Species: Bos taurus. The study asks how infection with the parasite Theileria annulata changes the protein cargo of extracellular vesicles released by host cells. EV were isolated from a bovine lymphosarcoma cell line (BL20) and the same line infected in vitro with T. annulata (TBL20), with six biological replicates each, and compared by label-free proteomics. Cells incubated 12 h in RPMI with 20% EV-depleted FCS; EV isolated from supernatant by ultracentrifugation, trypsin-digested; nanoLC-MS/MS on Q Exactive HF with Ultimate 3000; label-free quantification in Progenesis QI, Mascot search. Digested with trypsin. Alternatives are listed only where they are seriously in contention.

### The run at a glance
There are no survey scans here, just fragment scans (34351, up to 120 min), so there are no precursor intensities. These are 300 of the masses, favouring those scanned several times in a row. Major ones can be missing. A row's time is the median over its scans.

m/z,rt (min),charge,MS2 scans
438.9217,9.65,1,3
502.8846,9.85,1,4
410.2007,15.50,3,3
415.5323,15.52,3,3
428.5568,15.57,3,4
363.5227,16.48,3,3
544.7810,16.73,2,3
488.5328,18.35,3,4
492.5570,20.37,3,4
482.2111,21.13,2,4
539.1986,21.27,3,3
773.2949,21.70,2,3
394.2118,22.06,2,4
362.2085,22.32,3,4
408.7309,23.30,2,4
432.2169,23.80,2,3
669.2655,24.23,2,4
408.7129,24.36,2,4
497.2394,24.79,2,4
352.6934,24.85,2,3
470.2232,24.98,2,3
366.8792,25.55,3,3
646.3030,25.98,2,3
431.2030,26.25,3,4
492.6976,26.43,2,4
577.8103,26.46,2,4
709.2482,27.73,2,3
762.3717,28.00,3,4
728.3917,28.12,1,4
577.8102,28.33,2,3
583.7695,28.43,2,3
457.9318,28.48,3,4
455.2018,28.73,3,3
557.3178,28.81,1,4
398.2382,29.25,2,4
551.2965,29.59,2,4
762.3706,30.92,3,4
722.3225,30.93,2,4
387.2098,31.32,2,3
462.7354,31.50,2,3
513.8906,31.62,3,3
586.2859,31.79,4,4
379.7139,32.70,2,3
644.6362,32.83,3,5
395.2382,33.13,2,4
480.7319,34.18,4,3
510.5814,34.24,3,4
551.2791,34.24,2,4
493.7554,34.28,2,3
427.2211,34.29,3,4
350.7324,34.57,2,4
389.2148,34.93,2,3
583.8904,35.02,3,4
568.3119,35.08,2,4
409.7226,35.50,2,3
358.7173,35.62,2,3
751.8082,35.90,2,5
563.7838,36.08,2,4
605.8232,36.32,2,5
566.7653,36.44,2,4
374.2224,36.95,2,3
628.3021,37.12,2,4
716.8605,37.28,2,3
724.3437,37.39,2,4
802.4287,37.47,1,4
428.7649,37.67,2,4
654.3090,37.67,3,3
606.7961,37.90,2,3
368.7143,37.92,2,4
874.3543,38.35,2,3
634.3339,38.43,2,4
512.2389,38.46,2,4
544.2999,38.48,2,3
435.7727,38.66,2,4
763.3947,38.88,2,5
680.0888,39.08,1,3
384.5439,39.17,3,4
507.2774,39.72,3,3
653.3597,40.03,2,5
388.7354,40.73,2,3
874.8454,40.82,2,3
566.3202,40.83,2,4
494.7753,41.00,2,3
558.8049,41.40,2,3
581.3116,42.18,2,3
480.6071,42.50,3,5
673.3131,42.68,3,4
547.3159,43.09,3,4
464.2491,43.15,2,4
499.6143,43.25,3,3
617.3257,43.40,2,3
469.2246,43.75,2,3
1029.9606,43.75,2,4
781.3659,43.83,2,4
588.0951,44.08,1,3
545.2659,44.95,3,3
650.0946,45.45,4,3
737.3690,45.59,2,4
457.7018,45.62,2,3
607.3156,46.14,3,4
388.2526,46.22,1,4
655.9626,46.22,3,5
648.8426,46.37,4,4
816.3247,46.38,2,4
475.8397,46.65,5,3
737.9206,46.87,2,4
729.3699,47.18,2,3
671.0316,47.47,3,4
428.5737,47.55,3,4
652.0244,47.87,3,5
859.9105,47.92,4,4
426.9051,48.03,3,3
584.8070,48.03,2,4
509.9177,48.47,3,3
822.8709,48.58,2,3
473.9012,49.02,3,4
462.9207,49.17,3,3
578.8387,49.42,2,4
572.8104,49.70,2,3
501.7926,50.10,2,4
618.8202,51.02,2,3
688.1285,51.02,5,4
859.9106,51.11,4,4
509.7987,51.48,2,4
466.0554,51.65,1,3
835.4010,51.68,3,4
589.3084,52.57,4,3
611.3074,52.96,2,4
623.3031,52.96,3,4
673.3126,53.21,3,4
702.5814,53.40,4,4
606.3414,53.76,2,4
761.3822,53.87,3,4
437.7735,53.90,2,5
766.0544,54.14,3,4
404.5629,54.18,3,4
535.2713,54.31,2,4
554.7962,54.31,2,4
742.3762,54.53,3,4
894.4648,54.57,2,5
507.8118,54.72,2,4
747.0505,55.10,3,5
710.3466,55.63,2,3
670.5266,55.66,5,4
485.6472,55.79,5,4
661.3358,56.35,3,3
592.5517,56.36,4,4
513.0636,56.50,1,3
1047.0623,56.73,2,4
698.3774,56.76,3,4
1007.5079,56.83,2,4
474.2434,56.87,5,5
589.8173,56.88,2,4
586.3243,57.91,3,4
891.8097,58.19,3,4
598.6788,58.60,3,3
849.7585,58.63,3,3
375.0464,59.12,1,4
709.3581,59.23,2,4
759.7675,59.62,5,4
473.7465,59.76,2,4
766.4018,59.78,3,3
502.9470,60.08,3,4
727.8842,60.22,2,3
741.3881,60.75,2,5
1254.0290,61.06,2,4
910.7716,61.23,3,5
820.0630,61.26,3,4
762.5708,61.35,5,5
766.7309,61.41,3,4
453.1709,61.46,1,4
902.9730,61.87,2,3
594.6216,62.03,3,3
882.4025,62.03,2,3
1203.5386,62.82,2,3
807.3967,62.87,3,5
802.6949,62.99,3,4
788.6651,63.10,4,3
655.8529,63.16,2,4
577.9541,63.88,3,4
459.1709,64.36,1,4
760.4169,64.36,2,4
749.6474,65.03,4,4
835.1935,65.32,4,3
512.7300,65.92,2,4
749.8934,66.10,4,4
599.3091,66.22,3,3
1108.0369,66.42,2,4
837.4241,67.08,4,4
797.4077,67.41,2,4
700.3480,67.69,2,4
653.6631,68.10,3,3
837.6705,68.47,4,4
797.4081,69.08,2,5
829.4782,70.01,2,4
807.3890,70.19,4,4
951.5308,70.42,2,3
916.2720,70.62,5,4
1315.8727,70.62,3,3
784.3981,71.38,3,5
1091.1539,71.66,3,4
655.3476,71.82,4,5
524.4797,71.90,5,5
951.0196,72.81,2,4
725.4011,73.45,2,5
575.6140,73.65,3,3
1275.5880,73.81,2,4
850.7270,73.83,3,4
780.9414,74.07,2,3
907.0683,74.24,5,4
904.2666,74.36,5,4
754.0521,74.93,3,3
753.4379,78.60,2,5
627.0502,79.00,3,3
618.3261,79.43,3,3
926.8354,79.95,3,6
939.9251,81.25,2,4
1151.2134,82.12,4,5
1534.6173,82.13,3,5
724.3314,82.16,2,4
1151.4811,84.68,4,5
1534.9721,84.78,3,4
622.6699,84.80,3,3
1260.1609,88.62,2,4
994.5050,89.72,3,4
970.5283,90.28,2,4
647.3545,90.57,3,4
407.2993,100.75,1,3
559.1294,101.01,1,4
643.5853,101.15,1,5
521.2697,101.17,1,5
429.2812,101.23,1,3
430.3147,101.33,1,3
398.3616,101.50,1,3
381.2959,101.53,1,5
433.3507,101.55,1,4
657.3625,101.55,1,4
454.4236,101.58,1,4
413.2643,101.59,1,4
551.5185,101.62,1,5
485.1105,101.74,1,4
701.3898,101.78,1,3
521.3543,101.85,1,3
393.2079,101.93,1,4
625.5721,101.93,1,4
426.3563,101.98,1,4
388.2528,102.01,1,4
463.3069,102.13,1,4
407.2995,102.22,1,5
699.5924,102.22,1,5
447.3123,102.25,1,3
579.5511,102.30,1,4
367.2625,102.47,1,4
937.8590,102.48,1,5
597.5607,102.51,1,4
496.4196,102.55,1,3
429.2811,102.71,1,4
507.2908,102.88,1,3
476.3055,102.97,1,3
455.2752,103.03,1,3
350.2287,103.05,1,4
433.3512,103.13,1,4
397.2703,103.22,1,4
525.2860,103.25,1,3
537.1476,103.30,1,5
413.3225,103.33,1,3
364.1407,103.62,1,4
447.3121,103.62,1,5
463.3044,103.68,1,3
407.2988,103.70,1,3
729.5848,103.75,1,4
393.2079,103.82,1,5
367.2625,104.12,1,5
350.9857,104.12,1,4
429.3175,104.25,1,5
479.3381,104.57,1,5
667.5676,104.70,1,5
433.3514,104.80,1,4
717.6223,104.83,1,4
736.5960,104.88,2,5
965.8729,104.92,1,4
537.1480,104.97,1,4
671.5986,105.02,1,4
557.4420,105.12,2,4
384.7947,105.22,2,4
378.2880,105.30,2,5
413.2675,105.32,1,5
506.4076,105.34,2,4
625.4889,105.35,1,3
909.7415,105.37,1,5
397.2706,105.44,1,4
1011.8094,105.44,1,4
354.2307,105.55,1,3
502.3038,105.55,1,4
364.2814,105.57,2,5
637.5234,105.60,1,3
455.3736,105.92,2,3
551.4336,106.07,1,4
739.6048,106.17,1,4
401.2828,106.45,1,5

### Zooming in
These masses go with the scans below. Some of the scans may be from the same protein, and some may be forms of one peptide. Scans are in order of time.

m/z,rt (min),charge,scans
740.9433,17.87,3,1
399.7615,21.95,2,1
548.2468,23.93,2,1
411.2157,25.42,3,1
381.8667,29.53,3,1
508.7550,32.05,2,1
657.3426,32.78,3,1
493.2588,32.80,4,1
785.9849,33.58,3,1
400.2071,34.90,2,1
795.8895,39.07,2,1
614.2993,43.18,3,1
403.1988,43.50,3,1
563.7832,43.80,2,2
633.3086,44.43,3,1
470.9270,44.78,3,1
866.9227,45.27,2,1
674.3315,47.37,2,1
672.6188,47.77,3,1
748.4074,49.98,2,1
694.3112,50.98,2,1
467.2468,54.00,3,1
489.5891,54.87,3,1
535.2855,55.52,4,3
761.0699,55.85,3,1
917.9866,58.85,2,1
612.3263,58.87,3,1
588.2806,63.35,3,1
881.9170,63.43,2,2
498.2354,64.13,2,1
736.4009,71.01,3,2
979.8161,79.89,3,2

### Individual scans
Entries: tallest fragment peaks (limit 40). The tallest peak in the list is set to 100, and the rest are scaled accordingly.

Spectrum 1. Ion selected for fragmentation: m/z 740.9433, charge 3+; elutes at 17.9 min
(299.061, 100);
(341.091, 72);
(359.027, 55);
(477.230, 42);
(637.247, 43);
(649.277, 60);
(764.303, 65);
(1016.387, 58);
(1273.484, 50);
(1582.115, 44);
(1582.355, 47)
Candidate peptides: {"QSC[+57.0215]EEENAGAEDHDGDGEGSK": "90%"}
Fragment ions:
764.303	y8
649.277	y7
1016.387	y10
1273.484	y13
637.247	y13^2
477.230	y5

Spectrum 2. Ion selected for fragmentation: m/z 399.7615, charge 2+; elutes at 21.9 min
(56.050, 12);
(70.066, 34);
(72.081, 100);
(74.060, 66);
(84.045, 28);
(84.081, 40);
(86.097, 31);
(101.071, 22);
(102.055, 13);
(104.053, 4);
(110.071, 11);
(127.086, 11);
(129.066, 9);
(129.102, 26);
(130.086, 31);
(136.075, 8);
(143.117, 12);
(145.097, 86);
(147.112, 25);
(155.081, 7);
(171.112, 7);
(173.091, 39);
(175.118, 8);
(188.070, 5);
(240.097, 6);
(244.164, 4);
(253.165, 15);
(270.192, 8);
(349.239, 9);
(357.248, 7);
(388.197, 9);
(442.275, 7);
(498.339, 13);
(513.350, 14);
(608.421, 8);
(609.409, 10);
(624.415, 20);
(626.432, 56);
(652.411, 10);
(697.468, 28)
Candidate peptides: {"TALRPLK": "99%"}
Fragment ions:
145.097	a2
74.060	a1
626.432	y5
84.081	immonium K-NH3
173.091	b2
70.066	immonium P
130.086	y1-NH3
86.097	immonium L/I
697.468	y6
129.102	y1-H2O
147.112	y1
624.415	a6
513.350	y4
609.409	y5-NH3
652.411	b6
349.239	y6^2
270.192	int. LR
357.248	y3
155.081	b2-H2O
442.275	b4

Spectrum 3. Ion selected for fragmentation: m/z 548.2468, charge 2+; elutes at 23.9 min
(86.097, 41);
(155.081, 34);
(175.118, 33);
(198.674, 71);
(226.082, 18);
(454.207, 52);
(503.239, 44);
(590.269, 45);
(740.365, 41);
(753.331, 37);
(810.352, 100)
Candidate peptides: {"TSPGYSPAC[+57.0215]R": "99%"}
Fragment ions:
810.352	y7
454.207	y8^2
590.269	y5
503.239	y4
753.331	y6
155.081	int. PG
175.118	y1

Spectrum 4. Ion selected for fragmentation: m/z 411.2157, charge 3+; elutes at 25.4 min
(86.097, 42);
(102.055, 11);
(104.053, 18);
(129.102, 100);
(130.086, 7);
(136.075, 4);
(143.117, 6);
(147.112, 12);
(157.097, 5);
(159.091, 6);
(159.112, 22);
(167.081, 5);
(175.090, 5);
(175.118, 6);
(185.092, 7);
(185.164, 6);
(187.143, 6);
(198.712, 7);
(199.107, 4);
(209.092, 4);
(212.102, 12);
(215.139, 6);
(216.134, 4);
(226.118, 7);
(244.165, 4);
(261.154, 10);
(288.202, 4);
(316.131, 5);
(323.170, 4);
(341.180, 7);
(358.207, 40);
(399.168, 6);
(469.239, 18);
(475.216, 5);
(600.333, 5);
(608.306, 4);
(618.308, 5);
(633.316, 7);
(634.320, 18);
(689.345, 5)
Candidate peptides: {"SKPSMTLEPNK": "99%"}
Fragment ions:
129.102	y1-H2O
86.097	immonium L/I
358.207	y3
469.239	y4-H2O
104.053	immonium M
147.112	y1
102.055	immonium E
261.154	y2
341.180	y3-NH3
130.086	y1-NH3
157.097	b3^2
316.131	int. PSM
600.333	y5
216.134	b2
199.107	b2-NH3

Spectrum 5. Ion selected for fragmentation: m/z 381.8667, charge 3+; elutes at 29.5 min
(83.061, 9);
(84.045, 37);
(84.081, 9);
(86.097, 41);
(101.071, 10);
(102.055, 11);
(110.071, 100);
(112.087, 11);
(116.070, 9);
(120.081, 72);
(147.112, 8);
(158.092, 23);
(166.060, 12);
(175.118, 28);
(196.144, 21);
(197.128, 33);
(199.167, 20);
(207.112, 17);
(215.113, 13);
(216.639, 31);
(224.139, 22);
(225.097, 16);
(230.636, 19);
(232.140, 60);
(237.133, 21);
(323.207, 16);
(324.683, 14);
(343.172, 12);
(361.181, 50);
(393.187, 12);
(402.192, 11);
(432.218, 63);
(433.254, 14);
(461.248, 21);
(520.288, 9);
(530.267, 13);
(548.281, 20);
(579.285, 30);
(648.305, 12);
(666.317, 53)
Candidate peptides: {"QLVHSFAEGR": "99%"}
Fragment ions:
110.071	immonium H
120.081	immonium F
432.218	y4
232.140	y2
666.317	y6
361.181	y3
86.097	immonium L/I
84.045	immonium E-H2O
579.285	y5
175.118	y1
158.092	y1-NH3
224.139	b2-H2O
237.133	int. VH
461.248	b4-NH3
548.281	b5-NH3
230.636	b4-H2O^2
323.207	b3-H2O
225.097	int. HS
215.113	y2-NH3
648.305	y6-H2O
393.187	y7-H2O^2
343.172	y3-H2O
102.055	immonium E
402.192	y7^2
112.087	immonium R-NH3
101.071	a1

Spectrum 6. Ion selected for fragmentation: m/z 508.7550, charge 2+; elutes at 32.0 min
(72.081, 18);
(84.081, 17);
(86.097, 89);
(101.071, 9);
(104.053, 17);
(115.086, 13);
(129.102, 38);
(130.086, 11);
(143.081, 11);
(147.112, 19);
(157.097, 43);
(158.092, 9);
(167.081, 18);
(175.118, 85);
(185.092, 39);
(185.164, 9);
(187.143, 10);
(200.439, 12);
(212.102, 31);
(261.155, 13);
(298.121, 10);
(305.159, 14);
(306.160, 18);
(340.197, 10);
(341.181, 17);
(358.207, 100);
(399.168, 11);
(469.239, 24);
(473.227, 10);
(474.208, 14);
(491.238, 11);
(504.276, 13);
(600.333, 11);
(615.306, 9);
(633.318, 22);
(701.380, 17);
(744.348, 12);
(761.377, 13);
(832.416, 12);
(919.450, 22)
Relative to scan 4, the neutral mass is about 215.13 Da lighter. The peaks in common include scan 4's y1, y2, y3 and y5.
Candidate peptides: {"PSMTLEPNK": "99%"}
Fragment ions:
358.207	y3
86.097	immonium L/I
157.097	a2
185.092	b2
129.102	y1-H2O
212.102	int. PN
469.239	y4-H2O
919.450	y8
147.112	y1
167.081	b2-H2O
104.053	immonium M
341.181	y3-NH3
701.380	y6
84.081	immonium K-NH3
261.155	y2
832.416	y7
399.168	b4-H2O
130.086	y1-NH3
600.333	y5
340.197	y3-H2O
298.121	b3-H2O

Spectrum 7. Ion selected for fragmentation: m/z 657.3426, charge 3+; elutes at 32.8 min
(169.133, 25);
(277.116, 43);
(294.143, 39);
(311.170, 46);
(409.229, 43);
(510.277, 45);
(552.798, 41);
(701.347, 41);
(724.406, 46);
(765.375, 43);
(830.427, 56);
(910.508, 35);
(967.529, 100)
Candidate peptides: {"NPVLQQDAHGSVTITPHR": "90%"}
Fragment ions:
967.529	y9
830.427	y15^2
724.406	y6
311.170	b3
510.277	y4
409.229	y3
765.375	y14-NH3^2
701.347	y13-NH3^2
552.798	y10^2
294.143	b3-NH3
910.508	y8

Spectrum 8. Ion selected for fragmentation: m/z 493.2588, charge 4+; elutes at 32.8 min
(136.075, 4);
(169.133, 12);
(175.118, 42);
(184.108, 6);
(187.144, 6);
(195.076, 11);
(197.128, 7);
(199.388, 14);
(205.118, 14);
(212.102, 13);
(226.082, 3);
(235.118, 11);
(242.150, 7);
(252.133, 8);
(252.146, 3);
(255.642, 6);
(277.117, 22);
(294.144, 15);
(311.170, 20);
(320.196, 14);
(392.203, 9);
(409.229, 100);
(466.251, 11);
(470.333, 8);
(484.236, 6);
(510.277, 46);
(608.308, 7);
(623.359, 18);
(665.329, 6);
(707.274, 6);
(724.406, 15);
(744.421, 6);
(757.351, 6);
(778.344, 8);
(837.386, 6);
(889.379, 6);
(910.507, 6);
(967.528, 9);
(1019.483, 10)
Same neutral mass as scan 7, at another charge and at about the same time. The peaks in common include that scan's b3, y3, y4, y6, y8 and y9.
Candidate peptides: {"NPVLQQDAHGSVTITPHR": "99%"}
Fragment ions:
409.229	y3
510.277	y4
175.118	y1
311.170	b3
623.359	y5
294.144	b3-NH3
724.406	y6
205.118	y3^2
212.102	b2
169.133	int. PV-CO
195.076	b2-NH3
235.118	int. PH
392.203	y3-NH3
967.528	y9
242.150	int. LQ
197.128	int. PV
910.507	y8
255.642	y4^2
184.108	a2
665.329	b13-H2O^2

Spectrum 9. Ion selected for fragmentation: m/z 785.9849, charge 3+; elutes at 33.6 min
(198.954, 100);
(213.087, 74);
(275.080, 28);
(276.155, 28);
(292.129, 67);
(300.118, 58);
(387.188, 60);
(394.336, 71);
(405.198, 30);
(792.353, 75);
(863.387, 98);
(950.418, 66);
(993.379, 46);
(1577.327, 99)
Candidate peptides: {"AGYQC[+57.0215]NPDSPDSNSANC[+57.0215]IEEK": "90%"}
Fragment ions:
863.387	y7
792.353	y6
213.087	int. PD
292.129	b3
950.418	y8
387.188	y3-H2O
300.118	int. PDS
993.379	b9
405.198	y3
275.080	int. C[+57.0215]N
276.155	y2

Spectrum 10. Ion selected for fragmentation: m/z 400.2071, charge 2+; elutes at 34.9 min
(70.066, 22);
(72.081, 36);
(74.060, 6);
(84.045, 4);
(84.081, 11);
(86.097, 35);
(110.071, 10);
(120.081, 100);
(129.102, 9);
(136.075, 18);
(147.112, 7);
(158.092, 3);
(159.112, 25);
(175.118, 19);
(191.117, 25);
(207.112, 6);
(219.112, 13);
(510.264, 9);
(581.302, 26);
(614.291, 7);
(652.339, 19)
Candidate peptides: {"FAATSFR": "98%"}
Fragment ions:
120.081	immonium F
581.302	y5
191.117	a2
652.339	y6
175.118	y1
219.112	b2
510.264	y4
74.060	immonium T
158.092	y1-NH3

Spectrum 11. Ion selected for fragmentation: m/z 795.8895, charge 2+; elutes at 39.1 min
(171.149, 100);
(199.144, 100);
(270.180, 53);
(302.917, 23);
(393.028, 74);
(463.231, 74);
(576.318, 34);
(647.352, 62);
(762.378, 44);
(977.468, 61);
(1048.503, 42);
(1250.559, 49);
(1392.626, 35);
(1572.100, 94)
Candidate peptides: {"VVAASDASQDALGC[+57.0215]VK": "99%"}
Fragment ions:
199.144	b2
171.149	a2
463.231	y4
647.352	y6
977.468	y9
270.180	b3
1250.559	y12
762.378	y7
1048.503	y10
1392.626	y14
576.318	y5

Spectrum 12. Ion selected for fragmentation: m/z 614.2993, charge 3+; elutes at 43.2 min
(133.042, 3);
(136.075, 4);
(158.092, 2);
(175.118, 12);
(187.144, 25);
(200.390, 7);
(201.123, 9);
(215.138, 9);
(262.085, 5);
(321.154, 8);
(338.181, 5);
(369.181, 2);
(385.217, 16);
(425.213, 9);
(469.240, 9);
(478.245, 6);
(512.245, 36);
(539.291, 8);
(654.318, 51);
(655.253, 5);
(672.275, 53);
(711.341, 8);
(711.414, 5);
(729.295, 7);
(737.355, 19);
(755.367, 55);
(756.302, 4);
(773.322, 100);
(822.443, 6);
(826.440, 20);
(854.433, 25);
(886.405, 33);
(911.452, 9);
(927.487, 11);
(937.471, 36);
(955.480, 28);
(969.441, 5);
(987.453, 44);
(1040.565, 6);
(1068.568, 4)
Candidate peptides: {"DLRPGDTVTITC[+57.0215]SSYR": "99%"}
Fragment ions:
773.322	y6
755.367	b7
672.275	y5
654.318	b6
987.453	y8
512.245	y4
937.471	b9-H2O
886.405	y7
955.480	b9
854.433	b8
187.144	int. TI-CO
826.440	a8
737.355	b7-H2O
385.217	b3
175.118	y1
927.487	a9
201.123	a2
425.213	y3
215.138	int. TI
469.240	b9-H2O^2
321.154	y2-NH3
539.291	b5
1040.565	a10
478.245	b9^2
338.181	y2
969.441	y8-H2O
655.253	y5-NH3
262.085	int. TC[+57.0215]
136.075	immonium Y
756.302	y6-NH3
1068.568	b10
133.042	immonium C(cam)
369.181	b7-H2O^2
158.092	y1-NH3

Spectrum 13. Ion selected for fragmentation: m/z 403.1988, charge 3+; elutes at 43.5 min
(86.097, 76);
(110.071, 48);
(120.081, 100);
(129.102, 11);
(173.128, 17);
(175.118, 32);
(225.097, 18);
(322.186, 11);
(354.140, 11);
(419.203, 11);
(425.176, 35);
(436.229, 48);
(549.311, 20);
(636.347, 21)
Candidate peptides: {"HSEAFSINFR": "99%"}
Fragment ions:
120.081	immonium F
86.097	immonium L/I
110.071	immonium H
436.229	y3
425.176	b4
175.118	y1
636.347	y5
549.311	y4
225.097	b2
354.140	b3
322.186	y2
419.203	y3-NH3

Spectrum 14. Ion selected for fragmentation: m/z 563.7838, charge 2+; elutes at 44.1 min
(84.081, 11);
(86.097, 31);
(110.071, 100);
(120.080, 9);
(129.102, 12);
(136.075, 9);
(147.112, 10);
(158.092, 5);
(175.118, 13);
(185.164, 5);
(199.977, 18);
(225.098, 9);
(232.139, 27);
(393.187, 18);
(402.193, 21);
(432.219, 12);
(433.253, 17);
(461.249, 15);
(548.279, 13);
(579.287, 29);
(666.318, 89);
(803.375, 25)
Relative to scan 5, the neutral mass is about 17.03 Da lighter. Shared peaks include scan 5's y1, y2, y4, y5, y6 and y7^2.
Candidate peptides: {"[-17.0265]-QLVHSFAEGR": "99%"}
Fragment ions:
110.071	immonium H
666.318	y6
86.097	immonium L/I
579.287	y5
232.139	y2
803.375	y7
402.193	y7^2
393.187	y7-H2O^2
433.253	a4
461.249	b4
548.279	b5
175.118	y1
432.219	y4
120.080	immonium F
225.098	int. HS
158.092	y1-NH3

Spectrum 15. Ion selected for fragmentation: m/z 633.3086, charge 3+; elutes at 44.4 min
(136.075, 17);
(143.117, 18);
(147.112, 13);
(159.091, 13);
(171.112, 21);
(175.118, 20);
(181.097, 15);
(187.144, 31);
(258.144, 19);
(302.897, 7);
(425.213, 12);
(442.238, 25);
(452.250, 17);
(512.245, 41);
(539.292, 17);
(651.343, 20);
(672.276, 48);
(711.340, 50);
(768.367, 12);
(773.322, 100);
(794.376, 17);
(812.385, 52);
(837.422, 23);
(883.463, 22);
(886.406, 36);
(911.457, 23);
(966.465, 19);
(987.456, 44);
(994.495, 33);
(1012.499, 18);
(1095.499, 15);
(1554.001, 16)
Candidate peptides: {"[+57.0215]-DLRPGDTVTITC[+57.0215]SSYR": "40%", "another sequence or form": "60%"}
Fragment ions:
773.322	y6
812.385	b7
711.340	b6
672.276	y5
987.456	y8
512.245	y4
886.406	y7
994.495	b9-H2O
442.238	b3
911.457	b8
883.463	a8
175.118	y1
258.144	a2
1012.499	b9
539.292	b4
794.376	b7-H2O
136.075	immonium Y
425.213	y3

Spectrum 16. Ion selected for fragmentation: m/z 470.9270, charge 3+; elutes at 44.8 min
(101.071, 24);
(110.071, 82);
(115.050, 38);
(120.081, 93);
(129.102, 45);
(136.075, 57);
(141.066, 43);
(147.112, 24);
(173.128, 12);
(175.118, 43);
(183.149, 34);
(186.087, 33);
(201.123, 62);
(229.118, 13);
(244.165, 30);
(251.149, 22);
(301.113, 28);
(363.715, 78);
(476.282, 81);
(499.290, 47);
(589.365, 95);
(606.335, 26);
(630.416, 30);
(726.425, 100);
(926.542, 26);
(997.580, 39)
Candidate peptides: {"GGADIASIHLVTTR": "99%"}
Fragment ions:
726.425	y6
589.365	y5
110.071	immonium H
476.282	y4
363.715	y6^2
201.123	int. SI
499.290	y9^2
175.118	y1
997.580	y9
115.050	b2
186.087	b3
301.113	b4
926.542	y8
251.149	int. IH
229.118	int. DI
173.128	int. SI-CO

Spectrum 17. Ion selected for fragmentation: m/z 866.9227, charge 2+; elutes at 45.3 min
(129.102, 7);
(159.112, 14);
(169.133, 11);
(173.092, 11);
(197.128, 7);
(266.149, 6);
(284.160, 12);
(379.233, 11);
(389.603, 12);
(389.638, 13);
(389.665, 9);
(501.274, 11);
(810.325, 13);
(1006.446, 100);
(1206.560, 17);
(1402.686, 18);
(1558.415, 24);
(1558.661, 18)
Candidate peptides: {"TAGTPVSIPVC[+57.0215]DDSSVK": "90%"}
Fragment ions:
1006.446	y9
1402.686	y13
1206.560	y11
810.325	y7
284.160	int. PVS
173.092	b2
169.133	int. PV-CO
129.102	y1-H2O
197.128	int. PV
266.149	int. PVS-H2O

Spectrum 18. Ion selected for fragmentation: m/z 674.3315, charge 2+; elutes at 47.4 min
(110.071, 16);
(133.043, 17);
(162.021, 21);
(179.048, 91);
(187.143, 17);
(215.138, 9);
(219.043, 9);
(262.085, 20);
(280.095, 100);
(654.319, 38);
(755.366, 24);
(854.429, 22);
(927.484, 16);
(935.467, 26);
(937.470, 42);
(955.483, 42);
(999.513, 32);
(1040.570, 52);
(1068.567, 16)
Relative to scan 12, the neutral mass is about 493.23 Da lighter. The peaks in common include scan 12's b6, b7, b8, b9 and b10. Shifted by that mass: scan 12's y5 to 179.048 (y1 here), y6 to 280.095 (y2 here).
Candidate peptides: {"DLRPGDTVTITC[+57.0215]": "99%"}
Fragment ions:
280.095	y2
179.048	y1
1040.570	a10
955.483	b9
937.470	b9-H2O
654.319	b6
755.366	b7
854.429	b8
262.085	y2-H2O
187.143	int. TI-CO
133.043	immonium C(cam)
1068.567	b10
927.484	a9
215.138	int. TI

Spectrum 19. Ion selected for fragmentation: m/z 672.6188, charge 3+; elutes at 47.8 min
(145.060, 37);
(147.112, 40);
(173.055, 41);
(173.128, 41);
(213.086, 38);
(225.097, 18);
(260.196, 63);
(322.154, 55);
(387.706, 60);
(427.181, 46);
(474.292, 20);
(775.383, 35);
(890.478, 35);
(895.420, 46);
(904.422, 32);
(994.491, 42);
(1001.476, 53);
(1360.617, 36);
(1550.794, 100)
Candidate peptides: {"DGSGDSHPDFPEDADVDLK": "90%"}
Fragment ions:
260.196	y2
1001.476	y9
173.055	b2
147.112	y1
213.086	int. PD
145.060	a2
1360.617	y12
775.383	y7
904.422	y8
474.292	y4
225.097	int. SH

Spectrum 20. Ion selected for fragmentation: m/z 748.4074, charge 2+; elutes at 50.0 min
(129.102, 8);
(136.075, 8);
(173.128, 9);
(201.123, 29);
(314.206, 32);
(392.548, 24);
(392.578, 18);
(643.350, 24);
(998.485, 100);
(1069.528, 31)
Candidate peptides: {"SLLLAPEEGPVSQR": "90%"}
Fragment ions:
998.485	y9
314.206	b3
1069.528	y10
201.123	b2
643.350	y6
173.128	a2

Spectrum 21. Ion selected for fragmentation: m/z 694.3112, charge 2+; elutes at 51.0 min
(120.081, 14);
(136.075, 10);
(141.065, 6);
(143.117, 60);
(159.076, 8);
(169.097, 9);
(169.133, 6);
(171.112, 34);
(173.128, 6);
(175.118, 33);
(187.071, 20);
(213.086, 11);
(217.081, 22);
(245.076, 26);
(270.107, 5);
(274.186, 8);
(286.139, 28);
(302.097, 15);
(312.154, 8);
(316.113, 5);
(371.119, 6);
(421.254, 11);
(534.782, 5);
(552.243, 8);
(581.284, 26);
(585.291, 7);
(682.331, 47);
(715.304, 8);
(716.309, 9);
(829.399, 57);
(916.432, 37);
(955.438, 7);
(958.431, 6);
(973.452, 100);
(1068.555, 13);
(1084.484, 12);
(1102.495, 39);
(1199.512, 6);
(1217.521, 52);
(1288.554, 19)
Candidate peptides: {"VADEGSFTC[+57.0215]FVR": "90%"}
Fragment ions:
973.452	y8
143.117	a2
829.399	y6
1217.521	y10
682.331	y5
1102.495	y9
916.432	y7
171.112	b2
175.118	y1
286.139	b3
245.076	int. DE
581.284	y4
217.081	int. DE-CO
187.071	int. AD
1288.554	y11
302.097	int. DEG
120.081	immonium F
1084.484	y9-H2O
421.254	y3
274.186	y2
159.076	int. AD-CO
955.438	y8-H2O
1199.512	y10-H2O
316.113	int. ADE

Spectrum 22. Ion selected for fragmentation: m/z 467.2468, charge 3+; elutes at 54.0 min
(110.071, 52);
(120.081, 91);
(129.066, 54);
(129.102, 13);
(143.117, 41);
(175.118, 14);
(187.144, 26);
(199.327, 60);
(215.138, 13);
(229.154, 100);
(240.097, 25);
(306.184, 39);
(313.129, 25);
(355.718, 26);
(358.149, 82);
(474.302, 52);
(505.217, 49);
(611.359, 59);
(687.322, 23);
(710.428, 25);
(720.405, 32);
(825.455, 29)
Candidate peptides: {"EQGLFDVHSVLR": "90%"}
Fragment ions:
120.081	immonium F
611.359	y5
110.071	immonium H
474.302	y4
306.184	y5^2
825.455	y7
355.718	y6^2
710.428	y6
240.097	b2-H2O
175.118	y1

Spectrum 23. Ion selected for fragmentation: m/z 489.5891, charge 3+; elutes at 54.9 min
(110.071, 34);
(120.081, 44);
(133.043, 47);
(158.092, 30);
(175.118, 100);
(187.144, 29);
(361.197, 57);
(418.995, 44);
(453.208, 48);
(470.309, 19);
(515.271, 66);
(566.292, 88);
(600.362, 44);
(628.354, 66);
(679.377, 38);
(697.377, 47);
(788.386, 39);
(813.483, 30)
Candidate peptides: {"NRPFLC[+57.0215]ILYDR": "99%"}
Fragment ions:
175.118	y1
566.292	y4
515.271	b4
628.354	b5
453.208	y3
133.043	immonium C(cam)
600.362	a5
120.081	immonium F
788.386	b6
679.377	y5
158.092	y1-NH3

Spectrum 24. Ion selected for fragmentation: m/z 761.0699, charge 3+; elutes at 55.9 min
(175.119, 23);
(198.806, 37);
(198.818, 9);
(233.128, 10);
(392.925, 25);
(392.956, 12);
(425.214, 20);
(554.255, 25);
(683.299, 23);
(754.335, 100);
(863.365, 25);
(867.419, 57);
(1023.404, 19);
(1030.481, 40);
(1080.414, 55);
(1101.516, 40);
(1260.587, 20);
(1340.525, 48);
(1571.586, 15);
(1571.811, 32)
Candidate peptides: {"IIKPVLTQESAAYIAEEYSR": "90%"}
Fragment ions:
754.335	y6
867.419	y7
1030.481	y8
1101.516	y9
554.255	y4
175.119	y1
683.299	y5
425.214	y3

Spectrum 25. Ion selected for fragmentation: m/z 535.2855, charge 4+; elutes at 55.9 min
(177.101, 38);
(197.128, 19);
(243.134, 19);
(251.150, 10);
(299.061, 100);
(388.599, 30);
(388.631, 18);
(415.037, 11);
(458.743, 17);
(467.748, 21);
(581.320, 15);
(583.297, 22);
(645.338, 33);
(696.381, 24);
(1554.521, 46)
Candidate peptides: {"GFQHLLHTLNQPNHQLQL": "90%"}
Fragment ions:
177.101	a2
645.338	b11^2
696.381	b6
583.297	b5
467.748	b8^2
243.134	y2-NH3
458.743	b8-H2O^2
581.320	b10^2
251.150	int. HL

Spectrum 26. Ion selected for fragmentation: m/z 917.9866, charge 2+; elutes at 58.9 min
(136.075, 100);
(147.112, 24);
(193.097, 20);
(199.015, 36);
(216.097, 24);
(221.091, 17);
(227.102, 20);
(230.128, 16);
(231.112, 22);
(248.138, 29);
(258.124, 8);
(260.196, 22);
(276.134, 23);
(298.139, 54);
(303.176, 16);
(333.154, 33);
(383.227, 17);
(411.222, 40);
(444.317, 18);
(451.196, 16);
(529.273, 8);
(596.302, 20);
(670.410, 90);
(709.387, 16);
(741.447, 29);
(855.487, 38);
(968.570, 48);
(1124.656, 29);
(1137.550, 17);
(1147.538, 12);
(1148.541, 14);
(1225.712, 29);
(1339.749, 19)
Candidate peptides: {"QFGYNTGVINAPEAIIK": "99%"}
Fragment ions:
136.075	immonium Y
670.410	y6
298.139	int. APE
968.570	y9
411.222	int. PEAI
855.487	y8
333.154	b3
1124.656	y11
248.138	a2
741.447	y7
1225.712	y12
147.112	y1
216.097	int. NT
276.134	b2
260.196	y2
227.102	int. PE
193.097	int. GY-CO
1339.749	y13
444.317	y4
221.091	int. GY
1148.541	b11-NH3
1147.538	b11-H2O
258.124	b2-H2O

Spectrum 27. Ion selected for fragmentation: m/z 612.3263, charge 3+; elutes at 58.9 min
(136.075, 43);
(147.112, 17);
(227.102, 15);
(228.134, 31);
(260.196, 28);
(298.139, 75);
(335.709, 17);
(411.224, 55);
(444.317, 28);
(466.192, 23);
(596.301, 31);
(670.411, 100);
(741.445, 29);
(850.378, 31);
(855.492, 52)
The same neutral mass as scan 26, at another charge and at about the same time. Recurring here: that scan's y1, y2, y4, y6, y7 and y8.
Candidate peptides: {"QFGYNTGVINAPEAIIK": "90%"}
Fragment ions:
670.411	y6
298.139	int. APE
411.224	int. PEAI
855.492	y8
136.075	immonium Y
850.378	b8-NH3
228.134	int. IN
741.445	y7
260.196	y2
444.317	y4
147.112	y1
335.709	y6^2
227.102	int. PE

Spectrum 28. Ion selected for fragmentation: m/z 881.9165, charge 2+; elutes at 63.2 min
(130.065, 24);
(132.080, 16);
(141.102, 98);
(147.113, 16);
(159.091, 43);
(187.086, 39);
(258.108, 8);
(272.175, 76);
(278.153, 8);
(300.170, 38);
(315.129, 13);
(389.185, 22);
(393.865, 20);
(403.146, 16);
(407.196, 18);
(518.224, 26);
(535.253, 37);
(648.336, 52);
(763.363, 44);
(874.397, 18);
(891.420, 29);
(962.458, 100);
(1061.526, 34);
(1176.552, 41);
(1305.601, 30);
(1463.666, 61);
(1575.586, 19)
Candidate peptides: {"LWGTEDVAQDIQEMK": "99%"}
Fragment ions:
962.458	y8
272.175	a2
1463.666	y13
648.336	y5
763.363	y6
159.091	immonium W
1176.552	y10
300.170	b2
535.253	y4
1061.526	y9
1305.601	y11
891.420	y7
518.224	y4-NH3
389.185	y3-H2O
874.397	y7-NH3
407.196	y3
403.146	int. GTED
147.113	y1
315.129	int. AQD
278.153	y2
258.108	int. QE

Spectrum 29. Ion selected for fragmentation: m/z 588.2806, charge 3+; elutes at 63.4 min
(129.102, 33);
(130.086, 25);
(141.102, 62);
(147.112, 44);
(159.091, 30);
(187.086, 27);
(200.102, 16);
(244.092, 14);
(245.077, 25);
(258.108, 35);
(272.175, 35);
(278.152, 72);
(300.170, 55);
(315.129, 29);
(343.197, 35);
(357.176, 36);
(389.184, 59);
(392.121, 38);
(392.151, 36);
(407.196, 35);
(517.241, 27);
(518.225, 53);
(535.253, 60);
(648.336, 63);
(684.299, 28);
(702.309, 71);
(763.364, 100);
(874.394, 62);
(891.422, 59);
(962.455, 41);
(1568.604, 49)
The same neutral mass as scan 28, at another charge and at about the same time. The peaks in common include scan 28's y1, y2, y3, y4, y5, y6, y7 and y8.
Candidate peptides: {"LWGTEDVAQDIQEMK": "99%"}
Fragment ions:
763.364	y6
278.152	y2
702.309	b6
648.336	y5
874.394	y7-NH3
535.253	y4
389.184	y3-H2O
891.422	y7
300.170	b2
518.225	y4-NH3
147.112	y1
962.455	y8
357.176	int. QDI
272.175	a2
407.196	y3
258.108	int. QE
129.102	y1-H2O
159.091	immonium W
315.129	int. AQD
684.299	b6-H2O
517.241	y4-H2O
130.086	y1-NH3
245.077	int. ED
200.102	int. AQ
244.092	int. QD

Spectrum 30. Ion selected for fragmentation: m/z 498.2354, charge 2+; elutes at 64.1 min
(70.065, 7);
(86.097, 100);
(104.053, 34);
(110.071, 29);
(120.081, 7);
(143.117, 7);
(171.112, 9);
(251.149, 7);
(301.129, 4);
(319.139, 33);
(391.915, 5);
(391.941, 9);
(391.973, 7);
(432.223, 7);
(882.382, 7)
Candidate peptides: {"LGMFDLHY": "99%"}
Fragment ions:
86.097	immonium L/I
104.053	immonium M
319.139	y2
110.071	immonium H
171.112	b2
432.223	y3
251.149	int. LH
143.117	a2
882.382	y7
120.081	immonium F
301.129	y2-H2O

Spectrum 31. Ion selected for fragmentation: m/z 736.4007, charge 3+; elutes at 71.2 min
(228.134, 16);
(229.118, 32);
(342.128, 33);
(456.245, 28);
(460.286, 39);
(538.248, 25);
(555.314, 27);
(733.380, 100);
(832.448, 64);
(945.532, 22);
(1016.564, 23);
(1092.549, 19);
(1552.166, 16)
Candidate peptides: {"VEVQVPEDPVVALVGTDATLR": "90%"}
Fragment ions:
733.380	y7
832.448	y8
460.286	y4
342.128	int. PED
229.118	b2
456.245	b4
555.314	b5
538.248	int. PEDPV
1016.564	y10
945.532	y9
1092.549	b10
228.134	int. VQ

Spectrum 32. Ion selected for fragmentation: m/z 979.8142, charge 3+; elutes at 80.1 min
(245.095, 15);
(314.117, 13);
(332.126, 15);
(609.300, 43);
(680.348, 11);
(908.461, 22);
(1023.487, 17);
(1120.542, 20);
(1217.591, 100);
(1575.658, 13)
Candidate peptides: {"GTEAVGSTFLEAIPM[+15.9949]SLPPDVEFNRPF": "60%", "another sequence or form": "40%"}
Fragment ions:
1217.591	y10
609.300	y10^2
908.461	y7
1120.542	y9
1023.487	y8
332.126	int. PM[+15.9949]S
245.095	int. PM[+15.9949]
314.117	int. PM[+15.9949]S-H2O
680.348	y5

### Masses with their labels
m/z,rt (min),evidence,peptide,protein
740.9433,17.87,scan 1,QSC[+57.0215]EEENAGAEDHDGDGEGSK,CD276
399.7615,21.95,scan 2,TALRPLK,CD276
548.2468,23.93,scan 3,TSPGYSPAC[+57.0215]R,TG
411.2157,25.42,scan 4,SKPSMTLEPNK,CD276
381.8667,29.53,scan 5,QLVHSFAEGR,CD276
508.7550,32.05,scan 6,PSMTLEPNK,CD276
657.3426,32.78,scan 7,NPVLQQDAHGSVTITPHR,CD276
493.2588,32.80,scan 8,NPVLQQDAHGSVTITPHR,CD276
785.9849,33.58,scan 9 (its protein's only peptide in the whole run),AGYQC[+57.0215]NPDSPDSNSANC[+57.0215]IEEK,SRGN (rests on one peptide)
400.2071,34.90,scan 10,FAATSFR,TG
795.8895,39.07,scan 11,VVAASDASQDALGC[+57.0215]VK,TG
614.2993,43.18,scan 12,DLRPGDTVTITC[+57.0215]SSYR,CD276
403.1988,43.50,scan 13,HSEAFSINFR,SERPINA1
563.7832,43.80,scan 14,[-17.0265]-QLVHSFAEGR,CD276
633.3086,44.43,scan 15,[+57.0215]-DLRPGDTVTITC[+57.0215]SSYR (only a guess),"CD276, if the peptide is right"
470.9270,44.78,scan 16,GGADIASIHLVTTR,TG
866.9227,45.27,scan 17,TAGTPVSIPVC[+57.0215]DDSSVK,TG
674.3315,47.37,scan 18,DLRPGDTVTITC[+57.0215],CD276
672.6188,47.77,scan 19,DGSGDSHPDFPEDADVDLK,PPID
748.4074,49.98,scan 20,SLLLAPEEGPVSQR,TG
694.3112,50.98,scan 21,VADEGSFTC[+57.0215]FVR,CD276
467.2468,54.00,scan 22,EQGLFDVHSVLR,CD276
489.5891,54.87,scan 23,NRPFLC[+57.0215]ILYDR,SERPINA1
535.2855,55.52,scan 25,GFQHLLHTLNQPNHQLQL,SERPINA1
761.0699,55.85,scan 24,IIKPVLTQESAAYIAEEYSR,MCM3
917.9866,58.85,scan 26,QFGYNTGVINAPEAIIK,SLC2A3
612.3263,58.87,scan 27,QFGYNTGVINAPEAIIK,SLC2A3
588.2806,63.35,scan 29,LWGTEDVAQDIQEMK,SLC2A3
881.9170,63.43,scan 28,LWGTEDVAQDIQEMK,SLC2A3
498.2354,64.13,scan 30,LGMFDLHY,SERPINA1
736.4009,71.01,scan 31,VEVQVPEDPVVALVGTDATLR,CD276
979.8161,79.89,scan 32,GTEAVGSTFLEAIPM[+15.9949]SLPPDVEFNRPF (uncertain),"SERPINA1, if the peptide is right"

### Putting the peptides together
- Scans 1, 2, 4, 5, 6, 7, 8, 12, 14, 18, 21, 22 and 31: 11 peptides of CD276 antigen (CD276, F1N2H6). These scans cover residues 28-48, 73-82, 113-124, 142-168, 197-208, 223-240 and 493-520 of its 533 residues. Scan 15 may belong here too.
- Scans 3, 10, 11, 16, 17 and 20: 6 peptides of Thyroglobulin (TG, P01267). These scans cover residues 306-312, 387-400, 1161-1170, 1337-1353, 1448-1463 and 2388-2401 of its 2769 residues.
- Scans 13, 23, 25 and 30: 4 peptides of Alpha-1-antiproteinase (SERPINA1, P34955). These scans cover residues 117-134, 161-170, 246-253 and 389-399 of its 416 residues. Scan 32 may belong here too.
- Scans 26, 27, 28 and 29: 2 peptides of Solute carrier family 2, facilitated glucose transporter member 3 (SLC2A3, P58352). These scans cover residues 23-39 and 229-243 of its 494 residues.